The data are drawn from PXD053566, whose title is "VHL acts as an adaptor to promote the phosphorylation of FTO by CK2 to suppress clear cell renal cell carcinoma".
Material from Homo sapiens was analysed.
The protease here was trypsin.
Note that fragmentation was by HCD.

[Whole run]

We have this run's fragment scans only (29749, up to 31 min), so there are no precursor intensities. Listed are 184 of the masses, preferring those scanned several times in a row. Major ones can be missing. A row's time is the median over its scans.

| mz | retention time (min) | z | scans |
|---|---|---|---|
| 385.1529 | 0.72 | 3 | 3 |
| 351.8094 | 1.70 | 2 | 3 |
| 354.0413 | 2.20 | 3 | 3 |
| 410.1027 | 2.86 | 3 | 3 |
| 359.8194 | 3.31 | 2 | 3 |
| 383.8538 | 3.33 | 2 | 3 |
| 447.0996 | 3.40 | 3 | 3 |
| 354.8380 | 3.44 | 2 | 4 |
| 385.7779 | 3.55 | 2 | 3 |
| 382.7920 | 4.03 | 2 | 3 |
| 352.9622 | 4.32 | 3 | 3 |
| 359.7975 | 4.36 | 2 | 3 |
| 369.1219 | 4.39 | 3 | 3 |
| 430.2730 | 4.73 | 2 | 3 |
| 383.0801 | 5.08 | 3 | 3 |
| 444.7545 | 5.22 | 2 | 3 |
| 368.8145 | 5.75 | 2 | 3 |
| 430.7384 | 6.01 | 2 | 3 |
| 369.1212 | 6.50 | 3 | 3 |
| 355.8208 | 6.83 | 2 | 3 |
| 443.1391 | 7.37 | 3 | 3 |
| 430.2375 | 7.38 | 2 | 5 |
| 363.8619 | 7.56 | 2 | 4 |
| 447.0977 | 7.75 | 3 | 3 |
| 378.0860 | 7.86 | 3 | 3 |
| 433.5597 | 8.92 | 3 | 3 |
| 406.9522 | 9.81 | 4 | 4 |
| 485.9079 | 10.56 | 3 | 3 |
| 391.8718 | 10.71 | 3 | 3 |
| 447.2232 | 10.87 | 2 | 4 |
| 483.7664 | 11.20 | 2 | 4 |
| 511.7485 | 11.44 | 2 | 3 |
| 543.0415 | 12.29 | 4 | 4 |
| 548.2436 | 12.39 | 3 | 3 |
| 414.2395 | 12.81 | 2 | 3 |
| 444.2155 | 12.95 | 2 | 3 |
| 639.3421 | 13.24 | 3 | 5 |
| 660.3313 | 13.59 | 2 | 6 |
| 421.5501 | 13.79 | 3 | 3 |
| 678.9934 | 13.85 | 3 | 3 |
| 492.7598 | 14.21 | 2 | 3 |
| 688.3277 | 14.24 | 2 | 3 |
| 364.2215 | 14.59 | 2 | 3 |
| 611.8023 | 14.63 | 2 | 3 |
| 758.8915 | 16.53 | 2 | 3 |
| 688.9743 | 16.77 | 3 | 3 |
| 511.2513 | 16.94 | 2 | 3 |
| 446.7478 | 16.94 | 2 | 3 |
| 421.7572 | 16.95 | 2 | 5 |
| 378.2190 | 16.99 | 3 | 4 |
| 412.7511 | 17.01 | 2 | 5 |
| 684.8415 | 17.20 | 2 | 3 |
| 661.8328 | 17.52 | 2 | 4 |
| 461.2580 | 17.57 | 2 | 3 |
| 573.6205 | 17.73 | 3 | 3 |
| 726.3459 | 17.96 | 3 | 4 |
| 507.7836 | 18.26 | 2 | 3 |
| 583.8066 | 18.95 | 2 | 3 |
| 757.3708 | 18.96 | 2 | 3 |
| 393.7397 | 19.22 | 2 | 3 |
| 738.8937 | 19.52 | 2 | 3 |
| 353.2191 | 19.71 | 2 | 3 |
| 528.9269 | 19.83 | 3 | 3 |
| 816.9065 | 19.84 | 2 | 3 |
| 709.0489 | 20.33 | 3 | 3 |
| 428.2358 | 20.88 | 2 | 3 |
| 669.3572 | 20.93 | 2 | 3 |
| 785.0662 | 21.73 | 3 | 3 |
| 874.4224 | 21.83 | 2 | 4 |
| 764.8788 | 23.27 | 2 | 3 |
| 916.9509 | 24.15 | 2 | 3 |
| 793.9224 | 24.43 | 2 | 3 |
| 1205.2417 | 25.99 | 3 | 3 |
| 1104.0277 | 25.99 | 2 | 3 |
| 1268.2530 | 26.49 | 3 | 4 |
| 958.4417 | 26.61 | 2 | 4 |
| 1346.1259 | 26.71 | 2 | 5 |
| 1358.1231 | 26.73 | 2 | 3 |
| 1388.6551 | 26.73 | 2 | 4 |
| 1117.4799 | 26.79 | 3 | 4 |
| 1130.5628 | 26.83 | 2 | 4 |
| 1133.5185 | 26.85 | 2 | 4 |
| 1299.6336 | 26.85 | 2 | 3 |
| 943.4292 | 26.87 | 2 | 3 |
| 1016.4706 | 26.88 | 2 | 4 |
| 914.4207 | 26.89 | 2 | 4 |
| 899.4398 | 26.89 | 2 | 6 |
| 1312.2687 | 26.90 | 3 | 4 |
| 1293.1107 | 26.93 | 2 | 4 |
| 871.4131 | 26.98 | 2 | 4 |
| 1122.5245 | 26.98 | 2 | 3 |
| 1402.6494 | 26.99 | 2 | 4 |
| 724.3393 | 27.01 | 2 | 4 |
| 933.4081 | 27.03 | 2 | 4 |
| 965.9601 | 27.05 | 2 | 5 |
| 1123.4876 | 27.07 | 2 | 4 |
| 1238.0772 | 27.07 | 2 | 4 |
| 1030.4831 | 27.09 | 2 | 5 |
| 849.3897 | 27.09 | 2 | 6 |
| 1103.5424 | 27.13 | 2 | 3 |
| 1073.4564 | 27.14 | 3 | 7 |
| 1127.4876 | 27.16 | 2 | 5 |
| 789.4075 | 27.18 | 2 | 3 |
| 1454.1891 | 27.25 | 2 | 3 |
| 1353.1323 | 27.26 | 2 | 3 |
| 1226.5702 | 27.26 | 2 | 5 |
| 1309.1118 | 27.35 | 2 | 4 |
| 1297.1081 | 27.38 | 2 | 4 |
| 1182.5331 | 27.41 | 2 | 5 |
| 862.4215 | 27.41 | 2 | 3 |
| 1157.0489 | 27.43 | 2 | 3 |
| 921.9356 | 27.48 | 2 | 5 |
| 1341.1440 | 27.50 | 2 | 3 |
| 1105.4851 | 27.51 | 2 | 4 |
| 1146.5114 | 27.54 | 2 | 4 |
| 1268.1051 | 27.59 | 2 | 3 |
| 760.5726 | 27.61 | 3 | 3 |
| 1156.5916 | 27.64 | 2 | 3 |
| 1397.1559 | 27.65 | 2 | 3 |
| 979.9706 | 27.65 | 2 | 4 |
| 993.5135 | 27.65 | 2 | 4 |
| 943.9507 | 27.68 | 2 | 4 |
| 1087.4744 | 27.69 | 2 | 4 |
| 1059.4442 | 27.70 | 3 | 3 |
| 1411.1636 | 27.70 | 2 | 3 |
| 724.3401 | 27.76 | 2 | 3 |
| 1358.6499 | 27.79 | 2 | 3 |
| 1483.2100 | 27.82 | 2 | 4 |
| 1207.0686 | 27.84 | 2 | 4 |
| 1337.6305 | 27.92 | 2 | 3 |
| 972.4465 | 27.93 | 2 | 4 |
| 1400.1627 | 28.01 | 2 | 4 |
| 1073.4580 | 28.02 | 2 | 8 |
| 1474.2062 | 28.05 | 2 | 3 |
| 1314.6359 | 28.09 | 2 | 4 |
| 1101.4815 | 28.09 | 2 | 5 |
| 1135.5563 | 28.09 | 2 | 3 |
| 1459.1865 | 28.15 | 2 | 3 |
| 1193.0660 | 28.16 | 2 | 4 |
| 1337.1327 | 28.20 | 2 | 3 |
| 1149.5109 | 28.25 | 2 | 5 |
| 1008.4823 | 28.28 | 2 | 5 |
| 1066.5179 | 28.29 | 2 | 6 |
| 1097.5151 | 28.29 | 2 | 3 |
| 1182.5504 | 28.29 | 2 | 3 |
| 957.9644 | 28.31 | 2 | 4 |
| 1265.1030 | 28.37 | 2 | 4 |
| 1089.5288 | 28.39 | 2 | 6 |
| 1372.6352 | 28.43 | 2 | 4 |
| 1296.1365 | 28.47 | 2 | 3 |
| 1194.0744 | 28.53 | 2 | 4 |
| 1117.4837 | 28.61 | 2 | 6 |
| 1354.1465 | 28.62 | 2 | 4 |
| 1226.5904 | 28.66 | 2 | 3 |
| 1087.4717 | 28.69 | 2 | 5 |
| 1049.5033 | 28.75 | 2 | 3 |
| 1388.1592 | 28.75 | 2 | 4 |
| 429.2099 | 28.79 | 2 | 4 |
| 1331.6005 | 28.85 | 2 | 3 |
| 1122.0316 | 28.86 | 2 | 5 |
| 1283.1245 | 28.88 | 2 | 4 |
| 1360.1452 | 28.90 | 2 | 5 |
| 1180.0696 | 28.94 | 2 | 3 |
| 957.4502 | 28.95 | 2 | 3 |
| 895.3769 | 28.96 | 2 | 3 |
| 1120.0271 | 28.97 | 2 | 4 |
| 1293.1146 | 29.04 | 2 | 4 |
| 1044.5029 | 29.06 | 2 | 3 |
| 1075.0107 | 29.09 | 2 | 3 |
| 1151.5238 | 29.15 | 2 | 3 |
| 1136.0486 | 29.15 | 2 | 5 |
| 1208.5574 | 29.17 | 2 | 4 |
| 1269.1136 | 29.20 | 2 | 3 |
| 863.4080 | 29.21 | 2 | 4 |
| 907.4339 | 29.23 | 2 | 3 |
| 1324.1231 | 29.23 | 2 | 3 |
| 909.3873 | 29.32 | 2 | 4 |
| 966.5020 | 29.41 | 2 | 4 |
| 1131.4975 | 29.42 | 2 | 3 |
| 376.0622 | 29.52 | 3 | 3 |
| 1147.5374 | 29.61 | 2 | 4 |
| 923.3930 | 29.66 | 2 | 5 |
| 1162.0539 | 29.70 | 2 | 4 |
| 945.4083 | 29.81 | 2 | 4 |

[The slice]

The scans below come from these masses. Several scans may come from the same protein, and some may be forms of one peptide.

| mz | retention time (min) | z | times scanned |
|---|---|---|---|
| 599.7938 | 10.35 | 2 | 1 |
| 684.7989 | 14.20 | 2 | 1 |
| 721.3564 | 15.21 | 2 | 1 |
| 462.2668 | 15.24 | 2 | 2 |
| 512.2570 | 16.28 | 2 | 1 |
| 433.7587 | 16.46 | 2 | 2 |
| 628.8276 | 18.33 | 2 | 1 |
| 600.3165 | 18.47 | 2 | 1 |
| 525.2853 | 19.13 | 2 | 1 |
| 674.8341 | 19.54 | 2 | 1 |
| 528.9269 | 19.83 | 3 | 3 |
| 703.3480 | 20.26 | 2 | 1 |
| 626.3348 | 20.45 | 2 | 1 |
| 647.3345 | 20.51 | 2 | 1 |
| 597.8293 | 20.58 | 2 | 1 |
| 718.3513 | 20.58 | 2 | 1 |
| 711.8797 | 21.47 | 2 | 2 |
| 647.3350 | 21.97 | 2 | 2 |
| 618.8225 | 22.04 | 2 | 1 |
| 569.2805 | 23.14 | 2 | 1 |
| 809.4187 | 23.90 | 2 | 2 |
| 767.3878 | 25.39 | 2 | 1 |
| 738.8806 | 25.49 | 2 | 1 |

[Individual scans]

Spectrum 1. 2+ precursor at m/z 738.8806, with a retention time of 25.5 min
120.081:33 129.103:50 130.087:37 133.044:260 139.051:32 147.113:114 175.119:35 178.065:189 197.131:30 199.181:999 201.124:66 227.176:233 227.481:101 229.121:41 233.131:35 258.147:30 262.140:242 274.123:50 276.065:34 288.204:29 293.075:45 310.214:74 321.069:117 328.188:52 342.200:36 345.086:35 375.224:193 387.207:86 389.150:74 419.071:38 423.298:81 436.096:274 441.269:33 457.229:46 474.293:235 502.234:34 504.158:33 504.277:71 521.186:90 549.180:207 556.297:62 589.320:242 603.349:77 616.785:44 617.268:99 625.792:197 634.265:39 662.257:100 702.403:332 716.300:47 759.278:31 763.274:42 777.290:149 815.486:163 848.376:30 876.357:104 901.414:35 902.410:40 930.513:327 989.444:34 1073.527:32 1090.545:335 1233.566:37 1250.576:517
Ion assignments: y1 +K at 147.11, y2 +D at 262.14, y3 +L at 375.22, y4 +V at 474.29, y5 +D at 589.32, y6 +L at 702.40, y7 +I at 815.49, y8 +D at 930.51, y9 +C(cam) at 1090.55, y10 +C(cam) at 1250.58, y10²⁺ at 625.79, b2 +LI at 227.18, b3 +C(cam) at 387.21, y1-H2O at 129.10, y1-NH3 at 130.09, y9-NH3 at 1073.53, y10-H2O²⁺ at 616.79, a2 at 199.18, int(IC(cam)) at 274.12, int(C(cam)D) at 276.07, int(C(cam)C(cam)-CO) at 293.08, int(C(cam)C(cam)) at 321.07, int(LDV) at 328.19, int(DIL) at 342.20, int(C(cam)DI) at 389.15, int(C(cam)C(cam)D) at 436.10, int(ILDV) at 441.27, int(DILD) at 457.23, int(C(cam)DIL) at 502.23, int(IC(cam)C(cam)D) at 549.18, Imm-C(cam) at 133.04
Suggested sequence: LIC(cam)C(cam)DILDVLDK
Confidence: 99%

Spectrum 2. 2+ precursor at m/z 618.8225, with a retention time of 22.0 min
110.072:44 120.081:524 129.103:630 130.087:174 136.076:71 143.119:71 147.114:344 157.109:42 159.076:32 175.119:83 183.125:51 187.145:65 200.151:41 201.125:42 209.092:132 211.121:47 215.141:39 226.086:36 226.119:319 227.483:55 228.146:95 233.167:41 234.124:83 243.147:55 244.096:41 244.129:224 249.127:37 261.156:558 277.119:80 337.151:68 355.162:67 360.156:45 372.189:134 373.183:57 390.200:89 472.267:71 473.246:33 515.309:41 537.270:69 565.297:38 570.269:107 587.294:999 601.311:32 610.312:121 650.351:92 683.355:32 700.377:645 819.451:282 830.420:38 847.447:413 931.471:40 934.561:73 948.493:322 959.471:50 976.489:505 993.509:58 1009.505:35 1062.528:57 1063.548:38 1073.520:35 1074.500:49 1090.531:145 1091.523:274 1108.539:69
Ion assignments: y1 +K at 147.11, y2 +N at 261.16, y3 +E at 390.20, y4 +F at 537.27, y5 +L at 650.35, y8 +PFD at 1009.51, b2 +RA at 228.15, b4 +PF at 472.27, b5 +D at 587.29, b6 +L at 700.38, b7 +F at 847.45, b8 +E at 976.49, b9 +N at 1090.53, y1-H2O at 129.10, y1-NH3 at 130.09, y2-H2O at 243.15, y2-NH3 at 244.13, y3-H2O at 372.19, y9-H2O at 1062.53, b2-NH3 at 211.12, b5-NH3 at 570.27, b6-NH3 at 683.36, b7-NH3 at 830.42, b8-NH3 at 959.47, a2 at 200.15, a7 at 819.45, a8 at 948.49, precursor-NH3²⁺ at 610.31, int(FE) at 277.12, int(PFD) at 360.16, Imm-F at 120.08
Suggested sequence: RAPFDLFENK
Confidence: 99%

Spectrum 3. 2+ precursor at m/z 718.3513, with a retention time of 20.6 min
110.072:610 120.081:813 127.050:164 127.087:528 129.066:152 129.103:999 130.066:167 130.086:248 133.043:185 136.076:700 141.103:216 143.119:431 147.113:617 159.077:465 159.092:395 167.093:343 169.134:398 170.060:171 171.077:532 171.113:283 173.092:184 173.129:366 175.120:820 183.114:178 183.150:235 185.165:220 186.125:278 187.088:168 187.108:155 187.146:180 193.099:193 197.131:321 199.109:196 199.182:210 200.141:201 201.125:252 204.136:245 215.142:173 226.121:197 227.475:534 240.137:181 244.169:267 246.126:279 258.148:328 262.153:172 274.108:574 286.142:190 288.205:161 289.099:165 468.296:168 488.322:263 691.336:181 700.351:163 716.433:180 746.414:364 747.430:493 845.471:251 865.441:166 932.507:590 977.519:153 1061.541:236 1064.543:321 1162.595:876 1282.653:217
Ion assignments: y1 +R at 175.12, y2 +S at 262.15, y4 +LI at 488.32, y6 +LD at 716.43, y7 +E at 845.47, y8 +S at 932.51, y9 +E at 1061.54, y10 +T at 1162.60, b1 +(cam)-T at 159.08, b2 +D at 274.11
Suggested sequence: (cam)-TDTESELDLISR
Confidence: 55%
Other possibilities: TD(cam)TESELDLISR [30%]
Too few site-determining ions to place the modification firmly.

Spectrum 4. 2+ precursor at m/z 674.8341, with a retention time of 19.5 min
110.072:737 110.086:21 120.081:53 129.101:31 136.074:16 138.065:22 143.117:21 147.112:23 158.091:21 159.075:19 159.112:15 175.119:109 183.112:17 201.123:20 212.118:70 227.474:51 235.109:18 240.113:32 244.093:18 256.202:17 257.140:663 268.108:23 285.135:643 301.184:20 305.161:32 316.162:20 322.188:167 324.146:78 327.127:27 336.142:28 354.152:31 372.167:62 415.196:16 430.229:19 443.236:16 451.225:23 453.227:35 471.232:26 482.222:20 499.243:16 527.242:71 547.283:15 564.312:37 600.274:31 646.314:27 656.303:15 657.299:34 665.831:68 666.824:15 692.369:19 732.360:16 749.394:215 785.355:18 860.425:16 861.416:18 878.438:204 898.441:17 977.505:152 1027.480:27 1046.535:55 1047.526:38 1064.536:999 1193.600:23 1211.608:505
Ion assignments: y1 +R at 175.12, y2 +F at 322.19, y3 +E at 451.23, y4 +L at 564.31, y5 +Q at 692.37, y6 +G at 749.39, y7 +E at 878.44, y8 +V at 977.51, y9 +S at 1064.54, y10 +F at 1211.61, b2 +HF at 285.14, b3 +S at 372.17, b4 +V at 471.23, b5 +E at 600.27, b6 +G at 657.30, b7 +Q at 785.36, b8 +L at 898.44, b9 +E at 1027.48, y1-NH3 at 158.09, y2-NH3 at 305.16, y4-NH3 at 547.28, y6-NH3 at 732.36, y7-H2O at 860.43, y7-NH3 at 861.42, y9-H2O at 1046.54, y9-NH3 at 1047.53, y10-H2O at 1193.60, b3-H2O at 354.15, b4-H2O at 453.23, a2 at 257.14, precursor-H2O²⁺ at 665.83, int(FS) at 235.11, Imm-H at 110.07, Imm-F at 120.08
Suggested sequence: HFSVEGQLEFR
Confidence: 99%

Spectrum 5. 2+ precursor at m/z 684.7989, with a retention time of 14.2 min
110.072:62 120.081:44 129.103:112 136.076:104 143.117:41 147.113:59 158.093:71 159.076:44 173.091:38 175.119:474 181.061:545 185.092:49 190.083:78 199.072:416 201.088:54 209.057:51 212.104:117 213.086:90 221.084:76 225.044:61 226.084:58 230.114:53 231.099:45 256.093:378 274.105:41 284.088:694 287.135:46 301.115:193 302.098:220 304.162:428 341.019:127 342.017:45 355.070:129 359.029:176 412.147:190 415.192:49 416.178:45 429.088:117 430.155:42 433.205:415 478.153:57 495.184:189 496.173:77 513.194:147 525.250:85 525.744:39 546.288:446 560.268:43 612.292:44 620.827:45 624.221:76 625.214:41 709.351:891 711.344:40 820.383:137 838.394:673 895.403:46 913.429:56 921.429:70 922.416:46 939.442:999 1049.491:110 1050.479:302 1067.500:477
Ion assignments: y1 +R at 175.12, y2 +E at 304.16, y3 +E at 433.21, y4 +L at 546.29, y5 +Y at 709.35, y6 +E at 838.39, y7 +T at 939.44, y8 +Q at 1067.50, b2 +(cam)-ED at 302.10, b3 +Q at 430.16, y1-NH3 at 158.09, y2-NH3 at 287.14, y3-H2O at 415.19, y3-NH3 at 416.18, y6-H2O at 820.38, y7-H2O at 921.43, y7-NH3 at 922.42, y8-H2O at 1049.49, y8-NH3 at 1050.48, y8-H2O²⁺ at 525.25, y8-NH3²⁺ at 525.74, b2-H2O at 284.09, b3-H2O at 412.15, b4-H2O at 513.19, a1 at 159.08, a2 at 274.11, int(QT-H2O) at 212.10, int(TE-H2O) at 213.09, int(QT) at 230.11, int(TE) at 231.10, Imm-Y at 136.08
Suggested sequence: (cam)-EDQTEYLEER
Confidence: 35%
Other possibilities: ED(cam)QTEYLEER [30%]; E(cam)DQTEYLEER [10%]
Too few site-determining ions to place the modification firmly.

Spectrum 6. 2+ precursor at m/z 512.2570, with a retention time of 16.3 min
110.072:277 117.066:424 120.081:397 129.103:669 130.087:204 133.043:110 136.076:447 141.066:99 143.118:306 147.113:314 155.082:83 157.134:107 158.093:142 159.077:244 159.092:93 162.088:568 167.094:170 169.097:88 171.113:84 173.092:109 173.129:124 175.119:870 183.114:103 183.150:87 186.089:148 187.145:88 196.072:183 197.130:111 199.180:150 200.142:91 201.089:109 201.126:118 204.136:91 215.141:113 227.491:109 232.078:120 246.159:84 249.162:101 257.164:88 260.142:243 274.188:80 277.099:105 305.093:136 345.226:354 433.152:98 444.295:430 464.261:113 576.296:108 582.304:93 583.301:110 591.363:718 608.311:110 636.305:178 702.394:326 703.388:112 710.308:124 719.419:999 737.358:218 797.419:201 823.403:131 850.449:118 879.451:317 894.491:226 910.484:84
Ion assignments: y1 +R at 175.12, y2 +V at 274.19, y3 +A at 345.23, y4 +V at 444.30, y5 +F at 591.36, y6 +Q at 719.42, y7 +C(cam) at 879.45, b2 +(cam)-SC(cam) at 305.09, b3 +Q at 433.15, y1-NH3 at 158.09, y2-NH3 at 257.16, y6-NH3 at 702.39, a1 at 117.07, a2 at 277.10, int(VA-CO) at 143.12, int(VA) at 171.11, Imm-F at 120.08, Imm-C(cam) at 133.04
Suggested sequence: (cam)-SC(cam)QFVAVR
Confidence: 85%

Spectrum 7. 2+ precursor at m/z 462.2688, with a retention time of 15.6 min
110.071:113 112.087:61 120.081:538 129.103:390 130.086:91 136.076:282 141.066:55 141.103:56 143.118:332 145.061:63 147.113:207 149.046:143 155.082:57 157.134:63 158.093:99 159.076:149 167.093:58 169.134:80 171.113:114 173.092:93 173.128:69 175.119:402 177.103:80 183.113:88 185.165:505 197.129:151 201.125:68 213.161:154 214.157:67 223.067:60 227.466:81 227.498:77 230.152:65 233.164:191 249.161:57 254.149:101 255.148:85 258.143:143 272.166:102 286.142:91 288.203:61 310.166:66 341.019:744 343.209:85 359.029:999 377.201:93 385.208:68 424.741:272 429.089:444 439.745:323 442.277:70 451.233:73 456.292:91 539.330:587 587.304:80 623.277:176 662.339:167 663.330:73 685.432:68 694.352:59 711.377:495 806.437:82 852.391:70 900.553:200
Ion assignments: y1 +R at 175.12, y3 +AP at 343.21, y4 +V at 442.28, y5 +P at 539.33, y6 +D(cam) at 711.38, b2 +VI at 213.16, b3 +D(cam) at 385.21, y1-NH3 at 158.09, y2-NH3 at 255.15, y6-NH3 at 694.35, a2 at 185.17, Imm-R-NH3 at 112.09
Suggested sequence: VID(cam)PVAPR
Confidence: 90%

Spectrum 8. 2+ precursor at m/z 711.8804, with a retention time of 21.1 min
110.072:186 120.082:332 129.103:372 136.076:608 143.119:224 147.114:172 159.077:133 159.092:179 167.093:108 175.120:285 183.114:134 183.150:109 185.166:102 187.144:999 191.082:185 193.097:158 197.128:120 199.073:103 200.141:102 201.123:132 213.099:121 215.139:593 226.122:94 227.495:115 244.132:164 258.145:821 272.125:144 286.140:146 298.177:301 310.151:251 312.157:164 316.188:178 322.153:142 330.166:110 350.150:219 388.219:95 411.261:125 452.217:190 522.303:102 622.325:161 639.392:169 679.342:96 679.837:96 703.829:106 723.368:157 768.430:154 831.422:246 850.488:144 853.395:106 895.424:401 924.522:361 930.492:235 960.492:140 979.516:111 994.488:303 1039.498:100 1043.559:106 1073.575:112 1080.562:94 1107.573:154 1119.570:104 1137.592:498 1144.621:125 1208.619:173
Ion assignments: y1 +K at 147.11, y4 +GM(ox)T at 452.22, y6 +GI at 622.33, y7 +T at 723.37, y8 +D(cam) at 895.42, y9 +V at 994.49, y10 +I at 1107.57, y11 +T at 1208.62, b2 +TL at 215.14, b3 +T at 316.19, y1-H2O at 129.10, y4-CH4SO at 388.22, y8-CH4SO at 831.42, y9-CH4SO at 930.49, y11-CH4SO at 1144.62, b2-H2O at 197.13, b3-H2O at 298.18, b4-H2O at 411.26, a2 at 187.14
Suggested sequence: TLTIVD(cam)TGIGM(ox)TK
Confidence: 35%
Other possibilities: TLTLVD(cam)TGIGM(ox)TK [35%]
The sequence fits with Ile and with Leu.

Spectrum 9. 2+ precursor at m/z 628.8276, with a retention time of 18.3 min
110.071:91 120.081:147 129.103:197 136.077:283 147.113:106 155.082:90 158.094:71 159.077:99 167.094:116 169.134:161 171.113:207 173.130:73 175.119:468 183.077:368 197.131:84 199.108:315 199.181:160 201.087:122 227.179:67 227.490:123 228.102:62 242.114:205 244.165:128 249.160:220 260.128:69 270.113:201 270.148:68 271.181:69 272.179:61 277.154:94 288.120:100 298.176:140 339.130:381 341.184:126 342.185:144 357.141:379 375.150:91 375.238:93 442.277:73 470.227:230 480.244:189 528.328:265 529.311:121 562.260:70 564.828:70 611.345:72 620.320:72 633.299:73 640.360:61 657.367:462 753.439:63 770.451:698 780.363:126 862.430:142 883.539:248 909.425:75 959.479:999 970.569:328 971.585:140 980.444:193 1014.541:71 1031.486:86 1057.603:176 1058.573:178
Ion assignments: y1 +R at 175.12, y3 +IS at 375.24, y7 at 862.43, y8 +P at 959.48, y8²⁺ at 480.24, b2 +TP at 199.11, b3 +V at 298.18, y1-NH3 at 158.09, a2 at 171.11, precursor-NH3²⁺ at 620.32, int(PSD(cam)-H2O) at 339.13, int(PSD(cam)) at 357.14, int(PSD(cam)I) at 470.23
Suggested sequence: TPVPSD(cam)IDISR
Confidence: 35%
Other possibilities: TPVPSDID(cam)ISR [30%]
Too few site-determining ions to place the modification firmly.

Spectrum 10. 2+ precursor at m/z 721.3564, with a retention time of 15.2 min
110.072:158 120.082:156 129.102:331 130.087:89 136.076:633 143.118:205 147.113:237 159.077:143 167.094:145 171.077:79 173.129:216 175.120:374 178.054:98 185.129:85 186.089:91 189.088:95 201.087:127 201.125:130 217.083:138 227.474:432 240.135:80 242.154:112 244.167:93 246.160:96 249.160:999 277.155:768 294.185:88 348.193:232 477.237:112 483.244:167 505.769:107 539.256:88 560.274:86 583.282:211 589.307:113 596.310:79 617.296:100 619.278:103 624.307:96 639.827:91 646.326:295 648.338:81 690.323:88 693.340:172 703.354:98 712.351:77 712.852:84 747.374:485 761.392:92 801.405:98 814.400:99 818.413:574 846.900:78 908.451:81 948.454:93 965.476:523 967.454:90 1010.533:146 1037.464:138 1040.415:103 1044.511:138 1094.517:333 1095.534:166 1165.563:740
Ion assignments: y1 +K at 147.11, y4 +ND(cam)R at 589.31, y5 +G at 646.33, y6 +T at 747.37, y7 +A at 818.41, y8 +F at 965.48, y8²⁺ at 483.24, y9 +E at 1094.52, y10 +A at 1165.56, y10²⁺ at 583.28, y11²⁺ +L at 639.83, b2 +YL at 277.16, b3 +A at 348.19, b4 +E at 477.24, b5 +F at 624.31, b9 at 967.45, y1-H2O at 129.10, y1-NH3 at 130.09, y8-NH3 at 948.45, y9-NH3²⁺ at 539.26, a2 at 249.16, a5 at 596.31, precursor-H2O²⁺ at 712.35, precursor-NH3²⁺ at 712.85, int(TG) at 159.08, int(LA) at 185.13, int(AE) at 201.09, Imm-F at 120.08, Imm-Y at 136.08
Suggested sequence: YLAEFATGND(cam)RK
Confidence: 70%

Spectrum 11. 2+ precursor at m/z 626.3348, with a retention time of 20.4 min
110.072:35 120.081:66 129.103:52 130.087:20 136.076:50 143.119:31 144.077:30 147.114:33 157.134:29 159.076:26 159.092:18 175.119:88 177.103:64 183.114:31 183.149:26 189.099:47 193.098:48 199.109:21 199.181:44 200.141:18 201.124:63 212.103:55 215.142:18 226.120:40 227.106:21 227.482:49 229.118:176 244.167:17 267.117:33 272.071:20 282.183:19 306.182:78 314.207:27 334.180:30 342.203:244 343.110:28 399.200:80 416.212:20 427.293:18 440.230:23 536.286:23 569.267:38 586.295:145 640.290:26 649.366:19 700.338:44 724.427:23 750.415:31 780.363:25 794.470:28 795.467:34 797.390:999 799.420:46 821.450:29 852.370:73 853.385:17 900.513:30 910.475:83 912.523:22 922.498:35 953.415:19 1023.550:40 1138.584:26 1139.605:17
Ion assignments: y1 +R at 175.12, y4 +PQE(cam) at 586.30, y5 +N at 700.34, y6 +P at 797.39, y6²⁺ at 399.20, y7 +I at 910.48, y9 +DI at 1138.58, b2 +ID at 229.12, b3 +I at 342.20, y4-NH3 at 569.27, y6-NH3 at 780.36, a2 at 201.12, a3 at 314.21, int(PN) at 212.10, int(PQ) at 226.12
Suggested sequence: IDIIPNPQE(cam)R
Confidence: 70%

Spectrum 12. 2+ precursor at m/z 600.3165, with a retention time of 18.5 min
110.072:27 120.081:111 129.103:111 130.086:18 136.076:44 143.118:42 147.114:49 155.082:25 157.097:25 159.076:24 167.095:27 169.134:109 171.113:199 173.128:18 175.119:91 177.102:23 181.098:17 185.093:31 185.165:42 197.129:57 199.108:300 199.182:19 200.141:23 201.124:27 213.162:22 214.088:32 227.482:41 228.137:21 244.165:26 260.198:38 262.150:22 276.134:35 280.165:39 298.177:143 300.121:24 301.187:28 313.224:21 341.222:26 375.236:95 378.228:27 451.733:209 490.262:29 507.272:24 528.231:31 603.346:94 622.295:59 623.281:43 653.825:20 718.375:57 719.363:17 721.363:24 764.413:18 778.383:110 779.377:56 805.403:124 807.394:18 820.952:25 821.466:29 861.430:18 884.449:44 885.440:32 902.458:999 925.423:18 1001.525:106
Ion assignments: y1 +R at 175.12, y2 +S at 262.15, y3 +I at 375.24, y4 +D at 490.26, y5 +I at 603.35, y6 +D at 718.38, y7 +S at 805.40, y8 +P at 902.46, y8²⁺ at 451.73, y9 +V at 1001.53, b2 +TP at 199.11, b3 +V at 298.18, y8-H2O at 884.45, y8-NH3 at 885.44, b2-H2O at 181.10, b3-H2O at 280.17, b8-H2O at 807.39, a2 at 171.11, int(PS-CO) at 157.10, int(PV-CO) at 169.13, int(IS-CO) at 173.13, int(PS) at 185.09, int(PV) at 197.13, int(IS) at 201.12, int(PSD) at 300.12, int(PSDID) at 528.23
Suggested sequence: TPVPSDIDISR
Confidence: 99%

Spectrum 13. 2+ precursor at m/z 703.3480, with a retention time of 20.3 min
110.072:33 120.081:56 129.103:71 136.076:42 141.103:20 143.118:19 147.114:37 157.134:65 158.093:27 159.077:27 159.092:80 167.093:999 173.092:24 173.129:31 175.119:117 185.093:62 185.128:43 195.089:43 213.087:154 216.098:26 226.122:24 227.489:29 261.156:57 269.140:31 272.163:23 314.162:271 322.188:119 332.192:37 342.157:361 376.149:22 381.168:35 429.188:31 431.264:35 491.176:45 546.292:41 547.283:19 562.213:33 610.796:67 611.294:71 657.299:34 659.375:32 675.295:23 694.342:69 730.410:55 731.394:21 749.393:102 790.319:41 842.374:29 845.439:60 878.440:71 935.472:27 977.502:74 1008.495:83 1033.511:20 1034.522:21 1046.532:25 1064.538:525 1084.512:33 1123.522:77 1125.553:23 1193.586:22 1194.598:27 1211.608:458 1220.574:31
Compared with scan 4, this peptide measures about 57.03 Da heavier. Recurring here: that scan's y1, y2, y6, y7, y8, y9 and y10. Moved by the same mass: scan 4's b2 to 342.16, b3 to 429.19, b5 to 657.30, b7 to 842.37, b9 to 1084.51.
Ion assignments: y1 +R at 175.12, y2 +F at 322.19, y6 at 749.39, y7 +E at 878.44, y8 +V at 977.50, y9 +S at 1064.54, y10 +F at 1211.61, b2 +H(cam)F at 342.16, b3 +S at 429.19, b5 +VE at 657.30, b7 +GQ at 842.37, b9 +LE at 1084.51, y1-NH3 at 158.09, y4-NH3 at 547.28, y9-H2O at 1046.53, y10-H2O at 1193.59, a1 at 167.09, a2 at 314.16, precursor-H2O²⁺ at 694.34, Imm-H at 110.07, Imm-F at 120.08, y10-H2O M+1 at 1194.60
Suggested sequence: H(cam)FSVEGQLEFR
Confidence: 85%

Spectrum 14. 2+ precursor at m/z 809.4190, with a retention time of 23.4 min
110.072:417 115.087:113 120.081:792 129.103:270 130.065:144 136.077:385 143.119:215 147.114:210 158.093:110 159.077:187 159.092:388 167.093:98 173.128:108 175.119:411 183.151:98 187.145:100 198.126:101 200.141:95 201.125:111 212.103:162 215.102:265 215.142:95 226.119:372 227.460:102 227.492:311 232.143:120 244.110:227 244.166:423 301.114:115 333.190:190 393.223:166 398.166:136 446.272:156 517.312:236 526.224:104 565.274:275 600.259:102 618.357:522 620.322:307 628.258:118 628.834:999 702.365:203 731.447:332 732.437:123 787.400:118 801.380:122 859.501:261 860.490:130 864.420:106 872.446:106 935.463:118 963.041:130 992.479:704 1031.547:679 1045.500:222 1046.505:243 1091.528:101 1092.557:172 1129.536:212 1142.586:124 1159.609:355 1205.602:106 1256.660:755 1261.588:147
Ion assignments: y1 +R at 175.12, y2 +G at 232.14, y3 +T at 333.19, y4 +L at 446.27, y5 +A at 517.31, y6 +T at 618.36, y7 +L at 731.45, y8 +Q at 859.50, y9 +D(cam) at 1031.55, y10 +Q at 1159.61, y11 +P at 1256.66, y11²⁺ at 628.83, y12²⁺ +F at 702.37, b2 +VD at 215.10, y1-NH3 at 158.09, y10-NH3 at 1142.59, y11-NH3²⁺ at 620.32, int(TG) at 159.08, int(PQ-CO) at 198.13, int(PQ) at 226.12, int(QD(cam)) at 301.11, int(PQD(cam)) at 398.17, int(PQD(cam)Q) at 526.22, Imm-F at 120.08
Suggested sequence: VDFPQD(cam)QLTALTGR
Confidence: 90%

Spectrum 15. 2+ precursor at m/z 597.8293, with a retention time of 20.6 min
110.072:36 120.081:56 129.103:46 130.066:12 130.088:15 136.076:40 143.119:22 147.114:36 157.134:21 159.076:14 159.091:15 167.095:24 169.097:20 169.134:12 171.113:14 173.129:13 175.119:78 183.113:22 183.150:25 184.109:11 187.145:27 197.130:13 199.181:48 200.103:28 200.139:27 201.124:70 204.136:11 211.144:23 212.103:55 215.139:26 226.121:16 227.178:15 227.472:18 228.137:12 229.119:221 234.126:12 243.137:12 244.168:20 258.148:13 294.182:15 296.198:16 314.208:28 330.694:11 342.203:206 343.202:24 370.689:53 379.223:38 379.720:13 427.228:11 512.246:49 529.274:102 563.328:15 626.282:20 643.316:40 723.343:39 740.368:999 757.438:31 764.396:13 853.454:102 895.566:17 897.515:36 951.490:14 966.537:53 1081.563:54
Ion assignments: y1 +R at 175.12, y4 +PQE at 529.27, y5 +N at 643.32, y6 +P at 740.37, y6²⁺ at 370.69, y7 +I at 853.45, y7²⁺ at 427.23, y8 +I at 966.54, y9 +D at 1081.56, b2 +ID at 229.12, b3 +I at 342.20, y4-NH3 at 512.25, y6-NH3 at 723.34, a2 at 201.12, a3 at 314.21, int(IP-CO) at 183.15, int(PN-CO) at 184.11, int(II-CO) at 199.18, int(IP) at 211.14, int(PN) at 212.10, int(II) at 227.18
Suggested sequence: IDIIPNPQER
Confidence: 99%

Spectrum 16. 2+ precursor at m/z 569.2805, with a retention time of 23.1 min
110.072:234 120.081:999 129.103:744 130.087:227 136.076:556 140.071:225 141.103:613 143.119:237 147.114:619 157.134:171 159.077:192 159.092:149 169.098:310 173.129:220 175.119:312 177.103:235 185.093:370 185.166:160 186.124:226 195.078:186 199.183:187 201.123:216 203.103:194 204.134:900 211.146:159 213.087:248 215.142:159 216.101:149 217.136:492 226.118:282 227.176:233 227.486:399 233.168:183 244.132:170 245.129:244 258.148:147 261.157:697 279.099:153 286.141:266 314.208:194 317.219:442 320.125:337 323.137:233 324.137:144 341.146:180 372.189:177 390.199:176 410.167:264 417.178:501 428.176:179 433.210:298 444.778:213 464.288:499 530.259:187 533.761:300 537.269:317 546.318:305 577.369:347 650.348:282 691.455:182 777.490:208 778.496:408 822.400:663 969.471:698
Compared with scan 2, this peptide measures about 99.08 Da lighter. The peaks in common include that scan's y1, y2, y3, y4 and y5.
Ion assignments: y1 +K at 147.11, y2 +N at 261.16, y3 +E at 390.20, y4 +F at 537.27, y5 +L at 650.35, y6 +D(cam) at 822.40, y7 +F at 969.47, y8²⁺ +P at 533.76, b2 +AP at 169.10, y1-H2O at 129.10, y1-NH3 at 130.09, y2-NH3 at 244.13, y3-H2O at 372.19, a2 at 141.10, int(PFD(cam)) at 417.18, int(FD(cam)L) at 433.21, int(PFD(cam)L) at 530.26, Imm-F at 120.08
Suggested sequence: APFD(cam)LFENK
Confidence: 90%

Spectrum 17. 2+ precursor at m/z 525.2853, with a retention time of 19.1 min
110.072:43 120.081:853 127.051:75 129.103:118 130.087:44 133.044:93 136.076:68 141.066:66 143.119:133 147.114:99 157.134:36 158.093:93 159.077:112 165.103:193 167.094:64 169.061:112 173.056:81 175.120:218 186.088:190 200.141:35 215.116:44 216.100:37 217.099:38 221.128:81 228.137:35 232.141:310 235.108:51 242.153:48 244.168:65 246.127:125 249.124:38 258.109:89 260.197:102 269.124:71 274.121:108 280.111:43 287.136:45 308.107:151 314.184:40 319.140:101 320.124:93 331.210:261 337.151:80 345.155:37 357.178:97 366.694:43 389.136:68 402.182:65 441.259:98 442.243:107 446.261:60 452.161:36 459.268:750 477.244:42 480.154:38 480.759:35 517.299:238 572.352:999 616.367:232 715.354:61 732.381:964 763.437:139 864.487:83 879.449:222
Ion assignments: y1 +K at 147.11, y2 +L at 260.20, y3 +E(cam) at 446.26, y4 +A at 517.30, y5 +V at 616.37, y6 +F at 763.44, y7 +T at 864.49, b2 +AN at 186.09, b3 +T at 287.14, y1-H2O at 129.10, y1-NH3 at 130.09, y8-H2O²⁺ at 480.76, b2-NH3 at 169.06, b3-H2O at 269.12, a2 at 158.09, int(VAE(cam)) at 357.18, Imm-F at 120.08
Suggested sequence: ANTFVAE(cam)LK
Confidence: 90%

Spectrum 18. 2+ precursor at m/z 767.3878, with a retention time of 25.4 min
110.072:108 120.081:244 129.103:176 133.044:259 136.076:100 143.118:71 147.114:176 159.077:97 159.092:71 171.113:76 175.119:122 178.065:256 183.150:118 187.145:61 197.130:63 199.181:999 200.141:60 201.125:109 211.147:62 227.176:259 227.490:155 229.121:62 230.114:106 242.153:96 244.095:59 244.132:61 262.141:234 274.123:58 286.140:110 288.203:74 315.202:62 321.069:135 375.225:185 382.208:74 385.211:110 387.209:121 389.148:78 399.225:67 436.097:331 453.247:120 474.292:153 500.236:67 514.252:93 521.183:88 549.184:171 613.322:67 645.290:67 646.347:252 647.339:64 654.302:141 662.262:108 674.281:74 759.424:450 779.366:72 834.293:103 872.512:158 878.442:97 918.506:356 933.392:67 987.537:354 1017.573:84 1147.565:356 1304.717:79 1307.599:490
Relative to scan 1, this peptide measures about 57.01 Da heavier. The peaks in common include scan 1's b2, b3, y1, y2, y3 and y4. Shifted by that mass: that scan's y5 to 646.35, y6 to 759.42, y7 to 872.51, y8 to 987.54, y9 to 1147.57.
Ion assignments: y1 +K at 147.11, y2 +D at 262.14, y3 +L at 375.23, y4 +V at 474.29, y5 +D(cam) at 646.35, y6 +L at 759.42, y7 +I at 872.51, y8 +D at 987.54, y9 +C(cam) at 1147.57, y10 +C(cam) at 1307.60, y10²⁺ at 654.30, b2 +LI at 227.18, b3 +C(cam) at 387.21, b5 +C(cam)D at 662.26, y1-H2O at 129.10, y2-H2O at 244.13, y10-H2O²⁺ at 645.29, a2 at 199.18, int(DI-CO) at 201.13, int(DI) at 229.12, int(IC(cam)) at 274.12, int(LD(cam)) at 286.14, int(C(cam)C(cam)) at 321.07, int(LD(cam)V) at 385.21, int(C(cam)DI) at 389.15, int(ILD(cam)) at 399.23, int(C(cam)C(cam)D) at 436.10, int(D(cam)VLD) at 500.24, int(DILD(cam)) at 514.25, int(IC(cam)C(cam)D) at 549.18, Imm-C(cam) at 133.04
Suggested sequence: LIC(cam)C(cam)DILD(cam)VLDK
Confidence: 90%

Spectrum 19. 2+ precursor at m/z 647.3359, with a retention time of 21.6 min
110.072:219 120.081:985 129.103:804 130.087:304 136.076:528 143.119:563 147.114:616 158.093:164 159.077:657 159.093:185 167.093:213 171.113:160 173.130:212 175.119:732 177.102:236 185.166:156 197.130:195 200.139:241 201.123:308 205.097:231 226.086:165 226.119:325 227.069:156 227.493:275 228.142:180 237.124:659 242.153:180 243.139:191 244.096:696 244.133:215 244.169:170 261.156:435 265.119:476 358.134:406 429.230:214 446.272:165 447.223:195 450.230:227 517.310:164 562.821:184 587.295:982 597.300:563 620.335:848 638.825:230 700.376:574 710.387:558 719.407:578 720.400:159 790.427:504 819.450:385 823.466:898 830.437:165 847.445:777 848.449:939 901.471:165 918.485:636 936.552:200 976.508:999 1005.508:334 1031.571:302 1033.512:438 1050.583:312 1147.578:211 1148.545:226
Compared with scan 2, this peptide measures about 57.03 Da heavier. Recurring here: that scan's b2, b5, b6, b7, y1 and y2. Moved by the same mass: that scan's b8 to 1033.51, y3 to 447.22.
Ion assignments: y1 +K at 147.11, y2 +N at 261.16, y3 +E(cam) at 447.22, b2 +RA at 228.14, b5 +PFD at 587.30, b6 +L at 700.38, b7 +F at 847.45, b8 +E(cam) at 1033.51, y1-H2O at 129.10, y1-NH3 at 130.09, y2-NH3 at 244.13, a7 at 819.45, precursor-NH3²⁺ at 638.83, Imm-F at 120.08
Suggested sequence: RAPFDLFE(cam)NK
Confidence: 90%

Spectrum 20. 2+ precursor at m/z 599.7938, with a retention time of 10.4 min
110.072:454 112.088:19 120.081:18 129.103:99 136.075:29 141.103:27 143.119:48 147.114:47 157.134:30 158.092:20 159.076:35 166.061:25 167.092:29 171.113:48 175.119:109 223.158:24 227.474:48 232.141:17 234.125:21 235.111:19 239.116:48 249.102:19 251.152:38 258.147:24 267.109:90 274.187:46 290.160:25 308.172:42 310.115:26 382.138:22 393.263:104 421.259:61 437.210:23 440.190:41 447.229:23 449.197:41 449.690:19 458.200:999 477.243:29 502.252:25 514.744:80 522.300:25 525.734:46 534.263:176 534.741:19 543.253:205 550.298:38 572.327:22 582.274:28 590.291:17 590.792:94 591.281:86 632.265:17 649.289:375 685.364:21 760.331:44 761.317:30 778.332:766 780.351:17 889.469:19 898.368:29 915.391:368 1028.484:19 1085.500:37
Ion assignments: -
Suggested sequence: no confident match

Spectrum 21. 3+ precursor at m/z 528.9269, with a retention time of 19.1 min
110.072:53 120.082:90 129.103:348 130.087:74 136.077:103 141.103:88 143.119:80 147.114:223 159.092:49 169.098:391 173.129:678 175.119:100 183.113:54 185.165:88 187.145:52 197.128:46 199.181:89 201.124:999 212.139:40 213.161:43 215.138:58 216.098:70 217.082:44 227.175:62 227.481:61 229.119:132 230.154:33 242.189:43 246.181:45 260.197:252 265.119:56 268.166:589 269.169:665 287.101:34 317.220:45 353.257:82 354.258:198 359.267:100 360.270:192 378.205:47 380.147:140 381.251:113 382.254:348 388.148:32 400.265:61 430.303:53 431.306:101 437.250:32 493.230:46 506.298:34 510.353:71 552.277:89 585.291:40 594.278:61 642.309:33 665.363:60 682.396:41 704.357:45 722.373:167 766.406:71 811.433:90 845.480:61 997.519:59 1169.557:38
Ion assignments: y1 +K at 147.11, y2 +V at 246.18, y3 +A at 317.22, y4 +L at 430.30, y6 +DH at 682.40, y7 +E at 811.43, y8 +W at 997.52, y9 +D(cam) at 1169.56, y9²⁺ at 585.29, y10²⁺ +N at 642.31, b2 +SL at 201.12, y1-H2O at 129.10, y1-NH3 at 130.09, y6-NH3 at 665.36, b2-H2O at 183.11, a2 at 173.13, int(TND(cam)) at 388.15, Imm-H at 110.07, Imm-W at 159.09
Suggested sequence: SLTND(cam)WEDHLAVK
Confidence: 90%

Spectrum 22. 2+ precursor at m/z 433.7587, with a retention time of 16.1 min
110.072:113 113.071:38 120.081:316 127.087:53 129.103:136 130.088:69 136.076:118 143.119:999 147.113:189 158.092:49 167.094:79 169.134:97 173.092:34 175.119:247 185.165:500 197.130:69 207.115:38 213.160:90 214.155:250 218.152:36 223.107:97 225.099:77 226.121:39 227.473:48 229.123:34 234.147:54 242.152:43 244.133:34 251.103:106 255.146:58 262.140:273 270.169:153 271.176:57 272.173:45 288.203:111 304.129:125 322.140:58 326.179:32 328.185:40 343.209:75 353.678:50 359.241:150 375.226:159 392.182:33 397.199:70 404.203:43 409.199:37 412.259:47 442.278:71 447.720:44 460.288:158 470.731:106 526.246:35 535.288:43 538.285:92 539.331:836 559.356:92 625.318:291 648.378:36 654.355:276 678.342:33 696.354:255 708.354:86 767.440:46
Compared with scan 7, this peptide measures about 57.02 Da lighter. Shared peaks include that scan's b2, y1, y3, y4 and y5. Shifted by that mass: scan 7's b3 to 328.19, y6 to 654.36.
Ion assignments: y1 +R at 175.12, y2 +P at 272.17, y3 +A at 343.21, y4 +V at 442.28, y5 +P at 539.33, y5²⁺ at 270.17, y6 +D at 654.36, y7 +I at 767.44, b2 +VI at 213.16, b3 +D at 328.19, y1-NH3 at 158.09, y2-NH3 at 255.15, y3-NH3 at 326.18, a2 at 185.17
Suggested sequence: VIDPVAPR
Confidence: 99%

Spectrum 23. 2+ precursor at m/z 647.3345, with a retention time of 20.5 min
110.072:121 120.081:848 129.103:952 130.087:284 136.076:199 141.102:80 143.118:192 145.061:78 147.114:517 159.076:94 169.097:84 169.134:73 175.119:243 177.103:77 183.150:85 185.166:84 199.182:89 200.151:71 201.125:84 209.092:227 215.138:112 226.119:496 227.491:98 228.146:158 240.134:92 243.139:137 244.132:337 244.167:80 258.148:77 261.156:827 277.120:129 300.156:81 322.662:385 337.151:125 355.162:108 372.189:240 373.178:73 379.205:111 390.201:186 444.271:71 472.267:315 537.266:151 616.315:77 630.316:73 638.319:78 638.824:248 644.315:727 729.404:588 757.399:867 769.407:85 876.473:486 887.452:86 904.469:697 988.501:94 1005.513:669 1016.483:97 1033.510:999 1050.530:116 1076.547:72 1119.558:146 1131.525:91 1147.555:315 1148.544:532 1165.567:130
Same precursor as scan 19. A modification may sit on another residue here, which would move the fragments between the two sites. Shared peaks include scan 19's b2, b8, y1 and y2.
Ion assignments: y1 +K at 147.11, y2 +N at 261.16, y3 +E at 390.20, y4 +F at 537.27, b2 +RA at 228.15, b4 +PF at 472.27, b5 +D(cam) at 644.32, b5²⁺ at 322.66, b6 +L at 757.40, b6²⁺ at 379.21, b7 +F at 904.47, b8 +E at 1033.51, b9 +N at 1147.56, y1-H2O at 129.10, y1-NH3 at 130.09, y2-NH3 at 244.13, y3-H2O at 372.19, y9-H2O at 1119.56, b7-NH3 at 887.45, b8-NH3 at 1016.48, a2 at 200.15, a4 at 444.27, a6 at 729.40, a7 at 876.47, a8 at 1005.51, precursor-NH3²⁺ at 638.82, int(AP-CO) at 141.10, int(AP) at 169.10, int(FE) at 277.12, Imm-F at 120.08
Suggested sequence: RAPFD(cam)LFENK
Confidence: 90%

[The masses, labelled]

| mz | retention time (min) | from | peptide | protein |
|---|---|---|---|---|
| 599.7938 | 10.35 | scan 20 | unknown | - |
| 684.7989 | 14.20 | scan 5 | (cam)-EDQTEYLEER (only a guess) | HSP90AB1 (or a close relative), if the peptide is right |
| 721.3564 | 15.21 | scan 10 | YLAEFATGND(cam)RK (uncertain) | YWHAE, if the peptide is right |
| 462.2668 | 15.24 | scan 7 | VID(cam)PVAPR | EPRS1 |
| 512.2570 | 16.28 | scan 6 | (cam)-SC(cam)QFVAVR | EPRS1 |
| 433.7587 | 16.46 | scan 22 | VIDPVAPR | EPRS1 |
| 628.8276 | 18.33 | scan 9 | TPVPSD(cam)IDISR (only a guess) | MTHFD1, if the peptide is right |
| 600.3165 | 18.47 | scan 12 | TPVPSDIDISR | MTHFD1 |
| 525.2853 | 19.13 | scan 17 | ANTFVAE(cam)LK | MDH2 |
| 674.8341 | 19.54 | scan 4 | HFSVEGQLEFR | HSP90AB1 (or a close relative) |
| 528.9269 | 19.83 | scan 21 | SLTND(cam)WEDHLAVK | HSP90AB1 (or a close relative) |
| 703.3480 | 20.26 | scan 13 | H(cam)FSVEGQLEFR | HSP90AB1 (or a close relative) |
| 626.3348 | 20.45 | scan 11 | IDIIPNPQE(cam)R (uncertain) | HSP90AB1 (or a close relative), if the peptide is right |
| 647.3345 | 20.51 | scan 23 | RAPFD(cam)LFENK | HSP90AB1 (or a close relative) |
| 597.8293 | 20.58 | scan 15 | IDIIPNPQER | HSP90AB1 (or a close relative) |
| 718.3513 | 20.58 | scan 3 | (cam)-TDTESELDLISR (site uncertain) | MTHFD1 |
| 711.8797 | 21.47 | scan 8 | TLTIVD(cam)TGIGM(ox)TK (only a guess) | HSP90AB1 (or a close relative), if the peptide is right |
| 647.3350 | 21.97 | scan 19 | RAPFDLFE(cam)NK | HSP90AB1 (or a close relative) |
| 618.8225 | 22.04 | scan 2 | RAPFDLFENK | HSP90AB1 (or a close relative) |
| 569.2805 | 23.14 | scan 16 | APFD(cam)LFENK | HSP90AB1 (or a close relative) |
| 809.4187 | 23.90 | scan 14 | VDFPQD(cam)QLTALTGR | MDH2 |
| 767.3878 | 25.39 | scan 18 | LIC(cam)C(cam)DILD(cam)VLDK | YWHAE |
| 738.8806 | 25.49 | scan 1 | LIC(cam)C(cam)DILDVLDK | YWHAE |

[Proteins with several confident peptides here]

- Scans 2, 4, 13, 15, 16, 19, 21 and 23: 5 peptides of Heat shock protein HSP 90-beta (HSP90AB1, P08238). These scans cover residues 73-82, 307-330 and 338-347 of its 724 residues. Each could also come from a close relative. Scans 5, 8 and 11 may belong here too.
- Scans 3 and 12: 2 peptides of C-1-tetrahydrofolate synthase, cytoplasmic (MTHFD1, P11586). These scans cover residues 314-324 and 761-772 of its 935 residues. Scan 9 may belong here too.
- Scans 6, 7 and 22: 2 peptides of Bifunctional glutamate/proline--tRNA ligase (EPRS1, P07814). These scans cover residues 499-506 and 1376-1383 of its 1512 residues.
- Scans 14 and 17: 2 peptides of Malate dehydrogenase, mitochondrial (MDH2, P40926). These scans cover residues 177-185 and 216-229 of its 338 residues.